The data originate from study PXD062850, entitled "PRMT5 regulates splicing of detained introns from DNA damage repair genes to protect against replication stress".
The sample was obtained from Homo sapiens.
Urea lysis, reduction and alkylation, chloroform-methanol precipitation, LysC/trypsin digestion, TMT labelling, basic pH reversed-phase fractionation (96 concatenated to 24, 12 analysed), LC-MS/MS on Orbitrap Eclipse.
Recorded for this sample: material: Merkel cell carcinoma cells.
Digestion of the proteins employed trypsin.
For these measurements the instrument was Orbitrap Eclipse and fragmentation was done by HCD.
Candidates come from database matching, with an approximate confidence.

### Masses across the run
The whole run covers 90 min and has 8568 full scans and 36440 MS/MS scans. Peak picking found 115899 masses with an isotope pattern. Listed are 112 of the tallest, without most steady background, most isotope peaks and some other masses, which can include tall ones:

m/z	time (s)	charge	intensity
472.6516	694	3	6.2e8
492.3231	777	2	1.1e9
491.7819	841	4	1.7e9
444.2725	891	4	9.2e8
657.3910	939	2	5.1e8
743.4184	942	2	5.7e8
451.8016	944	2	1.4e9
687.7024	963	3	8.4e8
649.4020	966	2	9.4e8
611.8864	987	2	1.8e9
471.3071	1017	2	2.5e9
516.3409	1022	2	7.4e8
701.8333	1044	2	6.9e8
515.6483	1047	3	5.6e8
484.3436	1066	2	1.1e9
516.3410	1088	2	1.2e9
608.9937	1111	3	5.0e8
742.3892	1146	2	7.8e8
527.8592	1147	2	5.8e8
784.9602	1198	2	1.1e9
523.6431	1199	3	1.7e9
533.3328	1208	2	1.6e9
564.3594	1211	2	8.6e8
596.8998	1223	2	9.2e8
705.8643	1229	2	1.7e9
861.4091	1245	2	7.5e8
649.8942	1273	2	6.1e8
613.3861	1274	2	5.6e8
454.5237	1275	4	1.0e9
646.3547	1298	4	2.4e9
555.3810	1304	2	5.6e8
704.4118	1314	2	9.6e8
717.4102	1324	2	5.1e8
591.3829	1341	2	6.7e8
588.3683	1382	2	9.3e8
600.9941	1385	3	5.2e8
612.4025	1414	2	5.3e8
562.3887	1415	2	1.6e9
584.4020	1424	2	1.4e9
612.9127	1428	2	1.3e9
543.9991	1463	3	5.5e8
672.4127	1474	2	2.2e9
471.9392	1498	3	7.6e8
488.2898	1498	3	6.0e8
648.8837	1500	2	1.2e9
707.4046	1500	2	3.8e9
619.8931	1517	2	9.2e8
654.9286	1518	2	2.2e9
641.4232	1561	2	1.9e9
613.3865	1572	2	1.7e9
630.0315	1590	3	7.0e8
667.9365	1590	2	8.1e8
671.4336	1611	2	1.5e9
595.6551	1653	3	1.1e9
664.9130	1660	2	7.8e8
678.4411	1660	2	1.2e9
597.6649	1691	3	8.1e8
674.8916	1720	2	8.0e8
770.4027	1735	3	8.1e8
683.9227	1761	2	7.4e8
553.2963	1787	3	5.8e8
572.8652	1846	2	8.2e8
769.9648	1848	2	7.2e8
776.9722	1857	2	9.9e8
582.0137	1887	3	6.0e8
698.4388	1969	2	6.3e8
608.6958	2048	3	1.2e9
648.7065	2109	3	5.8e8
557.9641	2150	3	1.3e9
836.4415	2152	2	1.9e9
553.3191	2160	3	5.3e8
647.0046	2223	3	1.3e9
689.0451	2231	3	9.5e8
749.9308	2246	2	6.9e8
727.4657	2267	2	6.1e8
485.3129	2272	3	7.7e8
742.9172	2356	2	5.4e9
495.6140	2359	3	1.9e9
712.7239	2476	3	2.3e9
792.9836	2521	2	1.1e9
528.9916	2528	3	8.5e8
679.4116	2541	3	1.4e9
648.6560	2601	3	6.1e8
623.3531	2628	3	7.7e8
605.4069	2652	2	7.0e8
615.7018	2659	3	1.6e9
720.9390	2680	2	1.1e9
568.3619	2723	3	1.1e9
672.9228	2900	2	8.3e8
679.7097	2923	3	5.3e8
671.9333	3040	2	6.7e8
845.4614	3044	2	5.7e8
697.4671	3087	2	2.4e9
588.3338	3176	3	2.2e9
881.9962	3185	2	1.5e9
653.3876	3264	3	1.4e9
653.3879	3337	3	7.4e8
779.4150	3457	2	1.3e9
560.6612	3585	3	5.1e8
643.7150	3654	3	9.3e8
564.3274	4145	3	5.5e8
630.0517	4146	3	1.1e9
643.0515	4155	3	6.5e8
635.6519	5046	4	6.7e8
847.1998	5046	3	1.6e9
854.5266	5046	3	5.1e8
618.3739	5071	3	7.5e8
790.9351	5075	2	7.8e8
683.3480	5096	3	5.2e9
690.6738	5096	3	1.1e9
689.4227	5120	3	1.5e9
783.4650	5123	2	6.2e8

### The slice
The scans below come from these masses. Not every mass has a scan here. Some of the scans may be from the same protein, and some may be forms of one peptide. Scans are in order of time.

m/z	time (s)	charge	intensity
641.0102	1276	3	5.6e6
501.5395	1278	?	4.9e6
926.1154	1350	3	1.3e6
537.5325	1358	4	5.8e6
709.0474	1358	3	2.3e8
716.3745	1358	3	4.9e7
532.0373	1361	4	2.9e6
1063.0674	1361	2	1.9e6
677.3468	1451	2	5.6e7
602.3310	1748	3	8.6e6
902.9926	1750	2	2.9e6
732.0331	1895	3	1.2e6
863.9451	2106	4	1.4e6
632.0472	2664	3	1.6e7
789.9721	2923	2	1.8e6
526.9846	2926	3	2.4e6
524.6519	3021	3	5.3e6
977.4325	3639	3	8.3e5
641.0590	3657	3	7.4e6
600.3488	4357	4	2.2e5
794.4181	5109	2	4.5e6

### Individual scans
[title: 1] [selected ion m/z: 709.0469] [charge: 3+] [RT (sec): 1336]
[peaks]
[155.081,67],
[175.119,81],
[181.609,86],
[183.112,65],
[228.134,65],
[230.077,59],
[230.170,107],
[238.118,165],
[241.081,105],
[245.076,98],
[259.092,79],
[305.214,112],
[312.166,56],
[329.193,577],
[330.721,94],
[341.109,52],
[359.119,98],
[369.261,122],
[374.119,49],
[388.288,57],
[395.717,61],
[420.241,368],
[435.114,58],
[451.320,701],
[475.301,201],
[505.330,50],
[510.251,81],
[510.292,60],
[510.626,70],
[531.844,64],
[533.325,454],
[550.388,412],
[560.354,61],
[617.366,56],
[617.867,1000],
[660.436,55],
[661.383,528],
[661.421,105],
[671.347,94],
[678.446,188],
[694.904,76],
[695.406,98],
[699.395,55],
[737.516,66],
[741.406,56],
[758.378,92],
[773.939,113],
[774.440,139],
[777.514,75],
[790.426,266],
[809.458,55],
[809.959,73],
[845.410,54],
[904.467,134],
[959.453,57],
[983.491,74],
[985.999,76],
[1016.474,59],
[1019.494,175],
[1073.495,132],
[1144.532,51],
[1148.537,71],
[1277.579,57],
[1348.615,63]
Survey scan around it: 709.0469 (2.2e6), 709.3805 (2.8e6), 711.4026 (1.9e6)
Explained peaks:
mz,ion
228.13,internal VQ
230.08,internal ND
241.08,internal EE-H2O
245.08,internal DE
259.09,internal EE
305.21,tag ion
341.11,internal END-H2O
359.12,internal END
374.12,internal DEE
420.24,b1
451.32,y1
505.33,a2
533.33,b2
550.39,y2
660.44,y3-H2O
661.38,b3
661.42,y3-NH3
678.45,y3
777.51,y4
790.43,b4
904.47,b5
1019.49,b6
1148.54,b7
1277.58,b8
1348.62,b9
Suggested sequence: [+304.2071]-DIQENDEEAVQVK[+304.2071] (prob. 99%)

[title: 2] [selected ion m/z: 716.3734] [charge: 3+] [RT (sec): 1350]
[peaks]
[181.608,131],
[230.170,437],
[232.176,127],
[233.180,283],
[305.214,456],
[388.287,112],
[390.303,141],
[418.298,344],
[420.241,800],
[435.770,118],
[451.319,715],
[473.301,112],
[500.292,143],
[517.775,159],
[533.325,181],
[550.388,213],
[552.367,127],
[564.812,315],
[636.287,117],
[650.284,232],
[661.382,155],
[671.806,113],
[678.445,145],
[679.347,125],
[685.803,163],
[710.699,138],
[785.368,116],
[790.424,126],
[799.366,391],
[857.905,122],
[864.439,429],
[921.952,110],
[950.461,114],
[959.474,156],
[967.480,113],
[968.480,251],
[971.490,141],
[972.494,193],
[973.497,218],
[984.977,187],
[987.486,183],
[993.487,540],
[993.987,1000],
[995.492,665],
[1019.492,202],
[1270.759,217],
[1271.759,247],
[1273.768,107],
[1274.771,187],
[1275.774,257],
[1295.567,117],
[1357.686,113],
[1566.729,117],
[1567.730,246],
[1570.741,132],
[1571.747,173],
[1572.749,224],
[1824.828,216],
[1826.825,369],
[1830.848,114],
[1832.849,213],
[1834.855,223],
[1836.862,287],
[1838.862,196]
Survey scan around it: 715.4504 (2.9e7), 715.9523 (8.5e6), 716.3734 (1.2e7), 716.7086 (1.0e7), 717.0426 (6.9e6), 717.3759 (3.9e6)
Compared with scan 1, this peptide measures about 21.98 Da heavier. The peaks in common include that scan's b1, b2, b3, b4, b6, y1, y2 and y3.
Explained peaks:
mz,ion
305.21,tag ion
420.24,b1
451.32,y1
500.29,y6 2+
533.33,b2
550.39,y2
564.81,y7 2+
661.38,b3
678.45,y3
679.35,y9 2+
710.70,prec-NH3 3+
790.42,b4
864.44,y12 2+
1019.49,b6
1357.69,y9
Suggested sequence: [+304.2071]-DIQENDEEAVQVK[+304.2071] and a sodium ion in place of a proton (+21.982 Da), position not fixed by the fragments (prob. 90%)

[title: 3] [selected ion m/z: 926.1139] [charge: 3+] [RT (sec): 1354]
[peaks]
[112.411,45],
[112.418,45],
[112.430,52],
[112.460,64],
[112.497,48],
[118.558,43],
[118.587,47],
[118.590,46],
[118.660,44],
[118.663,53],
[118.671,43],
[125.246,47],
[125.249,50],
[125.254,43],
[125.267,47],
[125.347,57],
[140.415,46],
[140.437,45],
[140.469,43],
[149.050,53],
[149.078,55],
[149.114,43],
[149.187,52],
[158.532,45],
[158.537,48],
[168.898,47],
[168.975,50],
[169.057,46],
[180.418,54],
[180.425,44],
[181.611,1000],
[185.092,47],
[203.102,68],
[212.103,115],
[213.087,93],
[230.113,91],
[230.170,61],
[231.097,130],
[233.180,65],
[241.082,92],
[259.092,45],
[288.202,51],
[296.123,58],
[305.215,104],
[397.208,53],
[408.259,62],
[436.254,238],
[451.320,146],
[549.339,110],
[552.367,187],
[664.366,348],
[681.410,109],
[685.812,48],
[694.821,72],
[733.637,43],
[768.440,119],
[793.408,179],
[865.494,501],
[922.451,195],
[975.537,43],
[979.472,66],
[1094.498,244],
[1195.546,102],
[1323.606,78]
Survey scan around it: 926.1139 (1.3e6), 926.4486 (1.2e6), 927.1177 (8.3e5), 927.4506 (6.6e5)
Explained peaks:
mz,ion
185.09,internal PS
203.10,internal TE-CO
212.10,internal TQ-H2O
213.09,internal TE-H2O
230.11,internal TQ
231.10,internal TE
241.08,internal EE-H2O
259.09,internal EE
305.22,tag ion
408.26,a1
436.25,b1
451.32,y1
549.34,b2
552.37,y2
664.37,b3
681.41,y3
768.44,y4
793.41,b4
865.49,y5
922.45,b5
975.54,y6-H2O
979.47,b6
1094.50,b7
1195.55,b8
1323.61,b9
Suggested sequence: [+304.2071]-MLDEEGDTQTEETQPSETK[+304.2071] (prob. 99%)

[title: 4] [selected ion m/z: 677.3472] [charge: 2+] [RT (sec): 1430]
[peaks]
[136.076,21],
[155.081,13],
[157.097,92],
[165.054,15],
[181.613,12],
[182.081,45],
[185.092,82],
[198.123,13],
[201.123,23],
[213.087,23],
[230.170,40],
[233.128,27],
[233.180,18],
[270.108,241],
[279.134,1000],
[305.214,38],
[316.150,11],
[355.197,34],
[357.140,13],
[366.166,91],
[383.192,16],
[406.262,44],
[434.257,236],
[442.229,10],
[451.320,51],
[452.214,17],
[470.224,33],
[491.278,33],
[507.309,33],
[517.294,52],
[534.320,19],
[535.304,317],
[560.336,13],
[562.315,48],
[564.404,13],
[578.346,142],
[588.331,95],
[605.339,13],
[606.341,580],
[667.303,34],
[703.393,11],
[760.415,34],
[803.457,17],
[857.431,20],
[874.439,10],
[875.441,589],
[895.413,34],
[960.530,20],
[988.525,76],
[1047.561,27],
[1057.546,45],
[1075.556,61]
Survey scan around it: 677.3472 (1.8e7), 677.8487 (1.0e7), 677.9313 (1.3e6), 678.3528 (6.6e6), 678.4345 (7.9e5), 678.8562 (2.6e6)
Explained peaks:
mz,ion
136.08,immonium Y
155.08,internal PG
157.10,internal SP-CO
182.08,y1
185.09,internal SP
201.12,internal IS
270.11,internal PGD
279.13,y2
305.21,tag ion
316.15,internal DIS
366.17,y3
383.19,internal PGDI
406.26,a1
434.26,b1
470.22,internal PGDIS
507.31,a2
517.29,b2-H2O
535.30,b2
578.35,a3
588.33,b3-H2O
606.34,b3
703.39,b4
760.42,b5
857.43,b6-H2O
875.44,b6
960.53,a7
988.53,b7
1047.56,a8
1057.55,b8-H2O
1075.56,b8
Suggested sequence: [+304.2071]-ETAPGDISPY (prob. 99%)

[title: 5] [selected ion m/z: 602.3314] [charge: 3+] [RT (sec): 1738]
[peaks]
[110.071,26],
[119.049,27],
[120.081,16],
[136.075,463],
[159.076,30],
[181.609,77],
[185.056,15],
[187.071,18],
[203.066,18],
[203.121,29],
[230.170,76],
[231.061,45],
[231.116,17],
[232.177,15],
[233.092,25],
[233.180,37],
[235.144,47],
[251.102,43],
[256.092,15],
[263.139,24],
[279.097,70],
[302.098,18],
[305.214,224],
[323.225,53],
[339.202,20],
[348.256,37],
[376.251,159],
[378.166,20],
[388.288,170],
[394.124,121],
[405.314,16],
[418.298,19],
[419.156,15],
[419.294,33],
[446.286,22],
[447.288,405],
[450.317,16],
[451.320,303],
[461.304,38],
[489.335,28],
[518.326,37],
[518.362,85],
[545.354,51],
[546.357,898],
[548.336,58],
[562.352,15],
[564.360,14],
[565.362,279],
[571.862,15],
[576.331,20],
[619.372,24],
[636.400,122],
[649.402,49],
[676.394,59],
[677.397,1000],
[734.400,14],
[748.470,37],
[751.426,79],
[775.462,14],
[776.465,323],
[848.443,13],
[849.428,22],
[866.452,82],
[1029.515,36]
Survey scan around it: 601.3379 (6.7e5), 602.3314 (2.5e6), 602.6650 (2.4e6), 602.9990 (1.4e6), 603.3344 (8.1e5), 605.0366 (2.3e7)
Explained peaks:
mz,ion
136.08,immonium Y
159.08,internal DA-CO
187.07,internal DA
203.07,internal DD-CO
203.12,internal VM-CO
231.06,internal DD
231.12,internal VM
235.14,internal VY-CO
251.10,internal YD-CO
263.14,internal VY
279.10,internal YD
302.10,internal DDA
305.21,tag ion
348.26,a1
376.25,b1
378.17,internal VYD
394.12,internal YDD
419.29,a2
447.29,b2
451.32,y1
518.36,a3
546.36,b3
548.34,y2-NH3
565.36,y2
619.37,y3-NH3
636.40,y3
649.40,a4
677.40,b4
734.40,y4-NH3
748.47,a5
751.43,y4
776.47,b5
848.44,y5-H2O
849.43,y5-NH3
866.45,y5
1029.52,y6
Suggested sequence: [+304.2071]-AAVMVYDDANK[+304.2071] (prob. 99%)

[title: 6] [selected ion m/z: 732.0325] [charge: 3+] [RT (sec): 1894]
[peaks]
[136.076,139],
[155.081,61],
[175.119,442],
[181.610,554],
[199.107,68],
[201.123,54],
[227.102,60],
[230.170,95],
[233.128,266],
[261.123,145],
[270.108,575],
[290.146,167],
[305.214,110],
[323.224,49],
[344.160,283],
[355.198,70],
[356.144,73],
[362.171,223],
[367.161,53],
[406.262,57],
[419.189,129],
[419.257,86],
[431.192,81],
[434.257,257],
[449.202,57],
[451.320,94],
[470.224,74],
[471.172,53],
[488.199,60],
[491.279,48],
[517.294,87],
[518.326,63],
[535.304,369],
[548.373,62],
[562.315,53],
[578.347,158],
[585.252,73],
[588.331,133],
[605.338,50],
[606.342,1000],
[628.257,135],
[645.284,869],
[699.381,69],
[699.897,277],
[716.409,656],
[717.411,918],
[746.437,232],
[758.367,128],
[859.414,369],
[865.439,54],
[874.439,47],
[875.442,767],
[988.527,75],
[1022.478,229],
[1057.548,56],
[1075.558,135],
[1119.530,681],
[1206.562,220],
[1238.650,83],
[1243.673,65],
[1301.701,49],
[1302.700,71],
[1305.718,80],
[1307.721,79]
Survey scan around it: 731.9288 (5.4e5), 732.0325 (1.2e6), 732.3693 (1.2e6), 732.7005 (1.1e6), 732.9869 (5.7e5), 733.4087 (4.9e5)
Relative to scan 4, this peptide measures about 840.40 Da heavier. Shared peaks include scan 4's b1, b2, b3, b6, b7 and b8. Moved by the same mass: that scan's y1 to 1022.48 (y8 here), y2 to 1119.53 (y9 here), y3 to 1206.56 (y10 here).
Explained peaks:
mz,ion
136.08,immonium Y
155.08,internal PG
175.12,y1
199.11,internal PE-CO
201.12,internal IS
227.10,internal PE
233.13,internal PY-CO
261.12,internal PY
270.11,internal PGD
290.15,y2
305.21,tag ion
344.16,internal PYT-H2O
356.14,internal PEE
362.17,internal PYT
406.26,a1
419.19,y3
434.26,b1
449.20,internal SPYT
470.22,internal PGDIS
471.17,internal PEED
517.29,b2-H2O
535.30,b2
578.35,a3
588.33,b3-H2O
606.34,b3
628.26,y5-NH3
645.28,y5
758.37,y6
859.41,y7
875.44,b6
988.53,b7
1022.48,y8
1057.55,b8-H2O
1075.56,b8
1119.53,y9
1206.56,y10
Suggested sequence: [+304.2071]-ETAPGDISPYTIPEEDR (prob. 99%)

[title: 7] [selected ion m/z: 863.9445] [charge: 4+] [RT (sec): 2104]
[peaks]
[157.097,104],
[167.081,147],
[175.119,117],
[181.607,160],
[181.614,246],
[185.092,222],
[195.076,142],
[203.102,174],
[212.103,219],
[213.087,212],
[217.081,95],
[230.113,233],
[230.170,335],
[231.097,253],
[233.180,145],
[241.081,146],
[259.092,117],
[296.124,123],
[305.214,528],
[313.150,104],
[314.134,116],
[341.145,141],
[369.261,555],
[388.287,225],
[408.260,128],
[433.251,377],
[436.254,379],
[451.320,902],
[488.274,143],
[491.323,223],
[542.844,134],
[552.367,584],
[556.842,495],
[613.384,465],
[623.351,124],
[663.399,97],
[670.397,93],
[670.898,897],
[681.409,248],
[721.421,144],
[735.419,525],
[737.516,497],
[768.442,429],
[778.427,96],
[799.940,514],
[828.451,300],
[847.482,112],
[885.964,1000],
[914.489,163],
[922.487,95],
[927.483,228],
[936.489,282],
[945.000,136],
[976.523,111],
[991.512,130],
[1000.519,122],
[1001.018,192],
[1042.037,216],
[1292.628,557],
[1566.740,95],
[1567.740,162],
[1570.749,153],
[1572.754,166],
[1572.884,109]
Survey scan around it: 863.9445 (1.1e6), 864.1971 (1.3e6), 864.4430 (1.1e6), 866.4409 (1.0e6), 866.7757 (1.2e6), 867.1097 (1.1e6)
Relative to scan 3, this peptide measures about 676.43 Da heavier. The peaks in common include scan 3's y1, y2, y3 and y4.
Explained peaks:
mz,ion
157.10,internal PS-CO
167.08,internal PS-H2O
185.09,internal PS
203.10,internal TE-CO
212.10,internal TQ-H2O
213.09,internal TE-H2O
217.08,internal DT
230.11,internal TQ
231.10,internal TE
241.08,internal EE-H2O
259.09,internal EE
296.12,internal PSE-H2O
305.21,tag ion
313.15,internal QPS
314.13,internal PSE
369.26,b1 2+
433.25,y5 2+
451.32,y1
488.27,y6-H2O 2+
491.32,b3 2+
552.37,y2
556.84,b4 2+
613.38,b5 2+
663.40,y3-H2O
670.90,b6 2+
681.41,y3
735.42,b7 2+
737.52,b1
768.44,y4
799.94,b8 2+
828.45,b9 2+
847.48,y5-H2O
885.96,b10 2+
927.48,b11-H2O 2+
936.49,b11 2+
976.52,y6-NH3
991.51,b12-H2O 2+
1000.52,b12 2+
1001.02,b12 2+ 13C
1042.04,b13-H2O 2+
Suggested sequence: [+304.2071]-K[+304.2071]PFMLDEEGDTQTEETQPSETK[+304.2071] (prob. 99%)

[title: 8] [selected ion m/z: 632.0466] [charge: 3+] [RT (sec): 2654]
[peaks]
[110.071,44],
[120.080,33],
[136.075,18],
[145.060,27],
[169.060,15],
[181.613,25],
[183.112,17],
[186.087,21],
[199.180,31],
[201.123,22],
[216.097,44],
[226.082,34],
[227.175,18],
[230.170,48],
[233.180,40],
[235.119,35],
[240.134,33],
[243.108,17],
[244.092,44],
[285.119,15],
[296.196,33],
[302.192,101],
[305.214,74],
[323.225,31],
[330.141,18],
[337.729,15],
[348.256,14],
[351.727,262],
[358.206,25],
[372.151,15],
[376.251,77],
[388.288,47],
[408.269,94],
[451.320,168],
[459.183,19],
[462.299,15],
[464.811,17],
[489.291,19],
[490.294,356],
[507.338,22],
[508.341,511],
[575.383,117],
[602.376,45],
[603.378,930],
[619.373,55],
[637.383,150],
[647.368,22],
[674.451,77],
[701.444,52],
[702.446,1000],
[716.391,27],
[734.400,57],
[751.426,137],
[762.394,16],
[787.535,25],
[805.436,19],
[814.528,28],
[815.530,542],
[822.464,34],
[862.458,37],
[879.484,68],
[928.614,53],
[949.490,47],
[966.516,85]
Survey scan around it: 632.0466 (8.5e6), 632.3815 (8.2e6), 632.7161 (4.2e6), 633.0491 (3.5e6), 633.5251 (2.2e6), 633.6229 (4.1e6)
Explained peaks:
mz,ion
145.06,internal SG
183.11,internal LS-H2O
186.09,internal AN
199.18,internal LL-CO
201.12,internal LS
216.10,internal SGA
226.08,internal NE-H2O
227.18,internal LL
243.11,internal GAN
244.09,internal NE
305.21,tag ion
330.14,internal SGAN
348.26,a1
372.15,internal GANE
376.25,b1
451.32,y1
462.30,a2
490.29,b2
508.34,y2
575.38,a3
603.38,b3
619.37,y3-H2O
637.38,y3
674.45,a4
702.45,b4
734.40,y4-NH3
751.43,y4
787.54,a5
805.44,y5-NH3
815.53,b5
822.46,y5
862.46,y6-NH3
879.48,y6
928.61,b6
949.49,y7-NH3
966.52,y7
Suggested sequence: [+304.2071]-ANLVLLSGANEGK[+304.2071] (prob. 99%)

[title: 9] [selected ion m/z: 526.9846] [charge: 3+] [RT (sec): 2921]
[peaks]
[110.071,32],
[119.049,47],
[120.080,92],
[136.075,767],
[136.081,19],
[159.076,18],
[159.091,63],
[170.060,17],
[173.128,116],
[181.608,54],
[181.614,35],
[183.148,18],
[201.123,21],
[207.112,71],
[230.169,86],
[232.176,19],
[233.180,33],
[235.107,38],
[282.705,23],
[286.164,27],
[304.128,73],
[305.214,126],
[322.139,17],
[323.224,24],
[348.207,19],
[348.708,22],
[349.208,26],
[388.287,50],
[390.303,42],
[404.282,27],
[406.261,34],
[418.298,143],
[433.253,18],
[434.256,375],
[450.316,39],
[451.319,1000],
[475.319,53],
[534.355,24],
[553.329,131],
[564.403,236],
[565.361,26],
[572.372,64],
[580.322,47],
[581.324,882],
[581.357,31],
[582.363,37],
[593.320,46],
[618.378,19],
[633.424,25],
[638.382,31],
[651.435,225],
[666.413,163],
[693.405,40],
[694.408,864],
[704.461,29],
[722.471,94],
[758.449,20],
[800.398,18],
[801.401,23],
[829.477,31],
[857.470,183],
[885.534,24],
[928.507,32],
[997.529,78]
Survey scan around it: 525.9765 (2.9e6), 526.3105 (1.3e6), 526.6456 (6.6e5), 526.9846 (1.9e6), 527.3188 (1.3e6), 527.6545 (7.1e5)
Explained peaks:
mz,ion
120.08,immonium F
136.08,immonium Y
159.08,internal AS
173.13,internal SL-CO
201.12,internal SL
207.11,internal YA-CO
235.11,internal YA
282.71,y2 2+
304.13,internal YAS-H2O
305.21,tag ion
322.14,internal YAS
406.26,a1
434.26,b1
451.32,y1
553.33,a2
564.40,y2
581.32,b2
633.42,y3-H2O
651.44,y3
666.41,a3
694.41,b3
704.46,y4-H2O
722.47,y4
829.48,a4
857.47,b4
885.53,y5
928.51,b5
997.53,b6-H2O
Suggested sequence: [+304.2071]-EFIYASLK[+304.2071] (prob. 99%)

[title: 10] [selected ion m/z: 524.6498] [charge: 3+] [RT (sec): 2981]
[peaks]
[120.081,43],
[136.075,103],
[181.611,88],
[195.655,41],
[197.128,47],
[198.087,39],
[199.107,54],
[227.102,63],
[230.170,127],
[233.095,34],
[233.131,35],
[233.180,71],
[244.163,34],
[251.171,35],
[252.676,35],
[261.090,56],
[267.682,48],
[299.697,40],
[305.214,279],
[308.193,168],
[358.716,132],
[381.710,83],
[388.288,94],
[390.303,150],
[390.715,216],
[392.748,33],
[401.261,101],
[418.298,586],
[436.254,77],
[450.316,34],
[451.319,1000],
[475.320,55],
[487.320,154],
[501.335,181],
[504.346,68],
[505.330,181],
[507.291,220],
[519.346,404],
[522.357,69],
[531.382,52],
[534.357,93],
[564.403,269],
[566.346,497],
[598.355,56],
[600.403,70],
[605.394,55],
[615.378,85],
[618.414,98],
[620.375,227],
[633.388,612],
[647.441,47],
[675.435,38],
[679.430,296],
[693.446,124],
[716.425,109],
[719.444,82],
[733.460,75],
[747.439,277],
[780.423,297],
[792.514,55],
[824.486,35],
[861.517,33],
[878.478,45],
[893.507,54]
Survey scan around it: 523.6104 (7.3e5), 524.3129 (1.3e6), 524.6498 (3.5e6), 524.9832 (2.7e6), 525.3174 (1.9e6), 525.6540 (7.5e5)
Explained peaks:
mz,ion
305.21,tag ion
390.30,a1
418.30,b1
451.32,y1
487.32,b2-H2O
505.33,b2
566.35,y2
605.39,a3
615.38,b3-H2O
633.39,b3
679.43,y3
716.43,b4-CH4SO
780.42,b4
792.51,y4
893.51,b5
Suggested sequence: [+304.2071]-LSQM[+15.9949]ILDK[+304.2071] (prob. 99%)

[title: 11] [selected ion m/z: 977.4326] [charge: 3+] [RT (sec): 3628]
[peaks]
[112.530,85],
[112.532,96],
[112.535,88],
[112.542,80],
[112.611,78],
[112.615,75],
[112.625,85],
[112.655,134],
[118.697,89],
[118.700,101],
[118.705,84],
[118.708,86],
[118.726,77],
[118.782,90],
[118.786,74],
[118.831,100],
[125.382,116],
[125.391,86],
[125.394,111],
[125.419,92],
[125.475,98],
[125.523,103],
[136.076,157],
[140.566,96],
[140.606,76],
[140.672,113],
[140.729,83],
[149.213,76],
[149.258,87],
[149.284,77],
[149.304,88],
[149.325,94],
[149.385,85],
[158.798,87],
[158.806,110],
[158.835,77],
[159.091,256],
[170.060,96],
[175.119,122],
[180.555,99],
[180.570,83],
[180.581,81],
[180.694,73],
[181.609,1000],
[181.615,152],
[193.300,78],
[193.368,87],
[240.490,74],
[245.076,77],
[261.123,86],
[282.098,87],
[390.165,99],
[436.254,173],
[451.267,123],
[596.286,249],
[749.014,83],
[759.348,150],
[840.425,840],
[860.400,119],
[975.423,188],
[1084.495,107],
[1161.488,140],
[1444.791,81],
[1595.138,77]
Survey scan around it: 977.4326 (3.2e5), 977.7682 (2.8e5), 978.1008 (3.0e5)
Explained peaks:
mz,ion
136.08,immonium Y
159.09,immonium W
175.12,y1
390.17,internal PYE
436.25,b1
451.27,y3
596.29,b2
759.35,b3
840.43,y6
860.40,b4
975.42,b5
1084.50,y8
1161.49,b7
Suggested sequence: [+304.2071]-MC[+57.0215]YTDADEELWQEDPYEYIR (prob. 99%)

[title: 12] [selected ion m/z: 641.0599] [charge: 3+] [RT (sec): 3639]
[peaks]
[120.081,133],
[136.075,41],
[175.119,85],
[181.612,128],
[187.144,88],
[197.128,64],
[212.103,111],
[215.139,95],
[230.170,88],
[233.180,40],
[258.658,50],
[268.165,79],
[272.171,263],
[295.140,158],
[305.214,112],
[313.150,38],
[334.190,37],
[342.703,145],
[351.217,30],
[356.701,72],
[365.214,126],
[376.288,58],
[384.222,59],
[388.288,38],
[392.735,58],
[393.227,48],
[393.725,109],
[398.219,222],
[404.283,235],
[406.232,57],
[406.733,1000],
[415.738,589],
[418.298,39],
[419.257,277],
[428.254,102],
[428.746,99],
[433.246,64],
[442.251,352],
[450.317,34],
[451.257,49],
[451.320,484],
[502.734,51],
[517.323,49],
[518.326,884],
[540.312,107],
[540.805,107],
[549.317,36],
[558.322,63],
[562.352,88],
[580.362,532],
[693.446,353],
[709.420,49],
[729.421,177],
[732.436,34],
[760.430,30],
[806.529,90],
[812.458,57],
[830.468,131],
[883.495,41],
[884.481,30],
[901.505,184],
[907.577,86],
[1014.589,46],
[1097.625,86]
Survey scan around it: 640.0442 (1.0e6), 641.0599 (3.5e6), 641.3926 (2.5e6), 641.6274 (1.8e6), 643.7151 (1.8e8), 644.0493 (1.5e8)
Explained peaks:
mz,ion
295.14,internal PNT-H2O
305.21,tag ion
313.15,internal PNT
376.29,a1
404.28,b1
451.32,y1
518.33,b2
562.35,y2-H2O
580.36,y2
693.45,y3
729.42,b4
806.53,y4
812.46,b5-H2O
830.47,b5
883.50,b6-H2O
884.48,b6-NH3
901.51,b6
907.58,y5
1014.59,b7
1097.63,b8-H2O
Suggested sequence: [+304.2071]-VNPNTALTLLEK[+304.2071] (prob. 99%)

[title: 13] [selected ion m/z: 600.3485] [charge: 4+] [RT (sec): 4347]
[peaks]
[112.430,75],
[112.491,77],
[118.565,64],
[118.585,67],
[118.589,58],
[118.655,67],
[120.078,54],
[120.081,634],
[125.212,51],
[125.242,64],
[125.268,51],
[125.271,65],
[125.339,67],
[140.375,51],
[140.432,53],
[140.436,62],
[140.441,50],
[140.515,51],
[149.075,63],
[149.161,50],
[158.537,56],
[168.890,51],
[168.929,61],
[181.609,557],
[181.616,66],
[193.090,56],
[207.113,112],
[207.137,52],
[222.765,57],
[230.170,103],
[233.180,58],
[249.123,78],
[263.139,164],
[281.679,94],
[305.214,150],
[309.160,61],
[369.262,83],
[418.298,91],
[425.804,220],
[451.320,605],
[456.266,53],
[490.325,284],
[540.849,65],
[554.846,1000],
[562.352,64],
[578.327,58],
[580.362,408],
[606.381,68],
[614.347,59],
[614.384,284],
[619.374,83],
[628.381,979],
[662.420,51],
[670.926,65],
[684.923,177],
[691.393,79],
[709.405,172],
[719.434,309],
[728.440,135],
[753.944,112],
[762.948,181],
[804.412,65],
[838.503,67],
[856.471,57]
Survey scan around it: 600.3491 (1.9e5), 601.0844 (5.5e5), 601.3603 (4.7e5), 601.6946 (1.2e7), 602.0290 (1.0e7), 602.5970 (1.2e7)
Explained peaks:
mz,ion
120.08,immonium F
281.68,y2-H2O 2+
305.21,tag ion
369.26,b1 2+
425.80,b2 2+
451.32,y1
490.33,b3 2+
554.85,b4 2+
562.35,y2-H2O
580.36,y2
619.37,b5-H2O 2+
628.38,b5 2+
684.92,b6 2+
691.39,y3-H2O
709.41,y3
719.43,b7-H2O 2+
728.44,b7 2+
762.95,b8-H2O 2+
856.47,y4
Suggested sequence: [+304.2071]-K[+304.2071]IEEFLSSFEEK[+304.2071] (prob. 99%)

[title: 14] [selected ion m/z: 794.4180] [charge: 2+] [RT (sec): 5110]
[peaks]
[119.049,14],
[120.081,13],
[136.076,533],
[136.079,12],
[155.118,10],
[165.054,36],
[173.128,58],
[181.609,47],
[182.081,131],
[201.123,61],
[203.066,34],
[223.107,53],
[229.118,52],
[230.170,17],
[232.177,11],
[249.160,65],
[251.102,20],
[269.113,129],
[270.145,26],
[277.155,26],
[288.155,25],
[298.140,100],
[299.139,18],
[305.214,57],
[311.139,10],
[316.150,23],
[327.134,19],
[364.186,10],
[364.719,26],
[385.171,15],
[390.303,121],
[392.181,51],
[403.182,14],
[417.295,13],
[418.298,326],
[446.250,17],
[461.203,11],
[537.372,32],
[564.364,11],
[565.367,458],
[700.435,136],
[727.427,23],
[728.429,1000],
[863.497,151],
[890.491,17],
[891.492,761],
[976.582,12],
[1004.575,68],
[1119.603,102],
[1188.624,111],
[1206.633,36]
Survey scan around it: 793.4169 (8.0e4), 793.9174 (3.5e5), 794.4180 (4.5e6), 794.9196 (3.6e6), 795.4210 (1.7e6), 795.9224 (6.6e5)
Explained peaks:
mz,ion
120.08,immonium F
136.08,immonium Y
173.13,internal SL-CO
182.08,y1
201.12,internal SL
203.07,internal DS
229.12,internal ID
249.16,internal YI-CO
251.10,y2-H2O
269.11,y2
270.15,internal SLS-H2O
277.16,internal YI
288.16,internal SLS
298.14,internal IDS-H2O
299.14,internal YY-CO
305.21,tag ion
311.14,internal FY
316.15,internal IDS
327.13,internal YY
364.19,y3-H2O
390.30,a1
392.18,internal YID
403.18,internal DSLS
418.30,b1
537.37,a2
565.37,b2
700.44,a3
728.43,b3
863.50,a4
891.49,b4
976.58,a5
1004.58,b5
1119.60,b6
1188.62,b7-H2O
1206.63,b7
Suggested sequence: [+304.2071]-IFYYIDSLSY (prob. 99%)

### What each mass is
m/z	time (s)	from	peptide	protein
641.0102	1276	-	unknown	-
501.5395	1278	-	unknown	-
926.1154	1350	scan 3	[+304.2071]-MLDEEGDTQTEETQPSETK[+304.2071]	EIF2S2
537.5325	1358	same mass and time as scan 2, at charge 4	[+304.2071]-DIQENDEEAVQVK[+304.2071] with a sodium ion in place of a proton (+21.982 Da); the site is not settled	PSMD11
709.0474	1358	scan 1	[+304.2071]-DIQENDEEAVQVK[+304.2071]	PSMD11
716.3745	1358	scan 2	[+304.2071]-DIQENDEEAVQVK[+304.2071] with a sodium ion in place of a proton (+21.982 Da); the site is not settled	PSMD11
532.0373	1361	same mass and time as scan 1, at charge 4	[+304.2071]-DIQENDEEAVQVK[+304.2071]	PSMD11
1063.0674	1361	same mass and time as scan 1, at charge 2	[+304.2071]-DIQENDEEAVQVK[+304.2071]	PSMD11
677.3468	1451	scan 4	[+304.2071]-ETAPGDISPY	IPO7
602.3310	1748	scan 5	[+304.2071]-AAVMVYDDANK[+304.2071]	ENAH
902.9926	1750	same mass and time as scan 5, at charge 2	[+304.2071]-AAVMVYDDANK[+304.2071]	ENAH
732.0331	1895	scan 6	[+304.2071]-ETAPGDISPYTIPEEDR	IPO7
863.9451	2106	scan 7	[+304.2071]-K[+304.2071]PFMLDEEGDTQTEETQPSETK[+304.2071]	EIF2S2
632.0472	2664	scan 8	[+304.2071]-ANLVLLSGANEGK[+304.2071]	NRDC
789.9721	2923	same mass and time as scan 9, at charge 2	[+304.2071]-EFIYASLK[+304.2071]	EXOC6
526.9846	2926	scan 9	[+304.2071]-EFIYASLK[+304.2071]	EXOC6
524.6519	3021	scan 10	[+304.2071]-LSQM[+15.9949]ILDK[+304.2071]	PSMD11
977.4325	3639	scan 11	[+304.2071]-MC[+57.0215]YTDADEELWQEDPYEYIR	IPO7
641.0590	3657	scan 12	[+304.2071]-VNPNTALTLLEK[+304.2071]	EXOC6
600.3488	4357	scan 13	[+304.2071]-K[+304.2071]IEEFLSSFEEK[+304.2071]	NRDC
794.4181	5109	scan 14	[+304.2071]-IFYYIDSLSY	RGN

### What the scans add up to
- Scans 1, 2 and 10: 2 peptides of 26S proteasome non-ATPase regulatory subunit 11 (PSMD11, O00231). These scans cover residues 34-46 and 365-372 of its 422 residues.
- Scans 3 and 7: 2 peptides of Eukaryotic translation initiation factor 2 subunit 2 (EIF2S2, P20042). These scans cover residues 21-42 of its 333 residues.
- Scans 4, 6 and 11: 3 peptides of Importin-7 (IPO7, O95373). These scans cover residues 72-88 and 358-377 of its 1038 residues.
- Scans 8 and 13: 2 peptides of Nardilysin (NRDC, O43847). These scans cover residues 607-619 and 994-1005 of its 1151 residues.
- Scans 9 and 12: 2 peptides of Exocyst complex component 6 (EXOC6, Q8TAG9). These scans cover residues 494-501 and 750-761 of its 804 residues.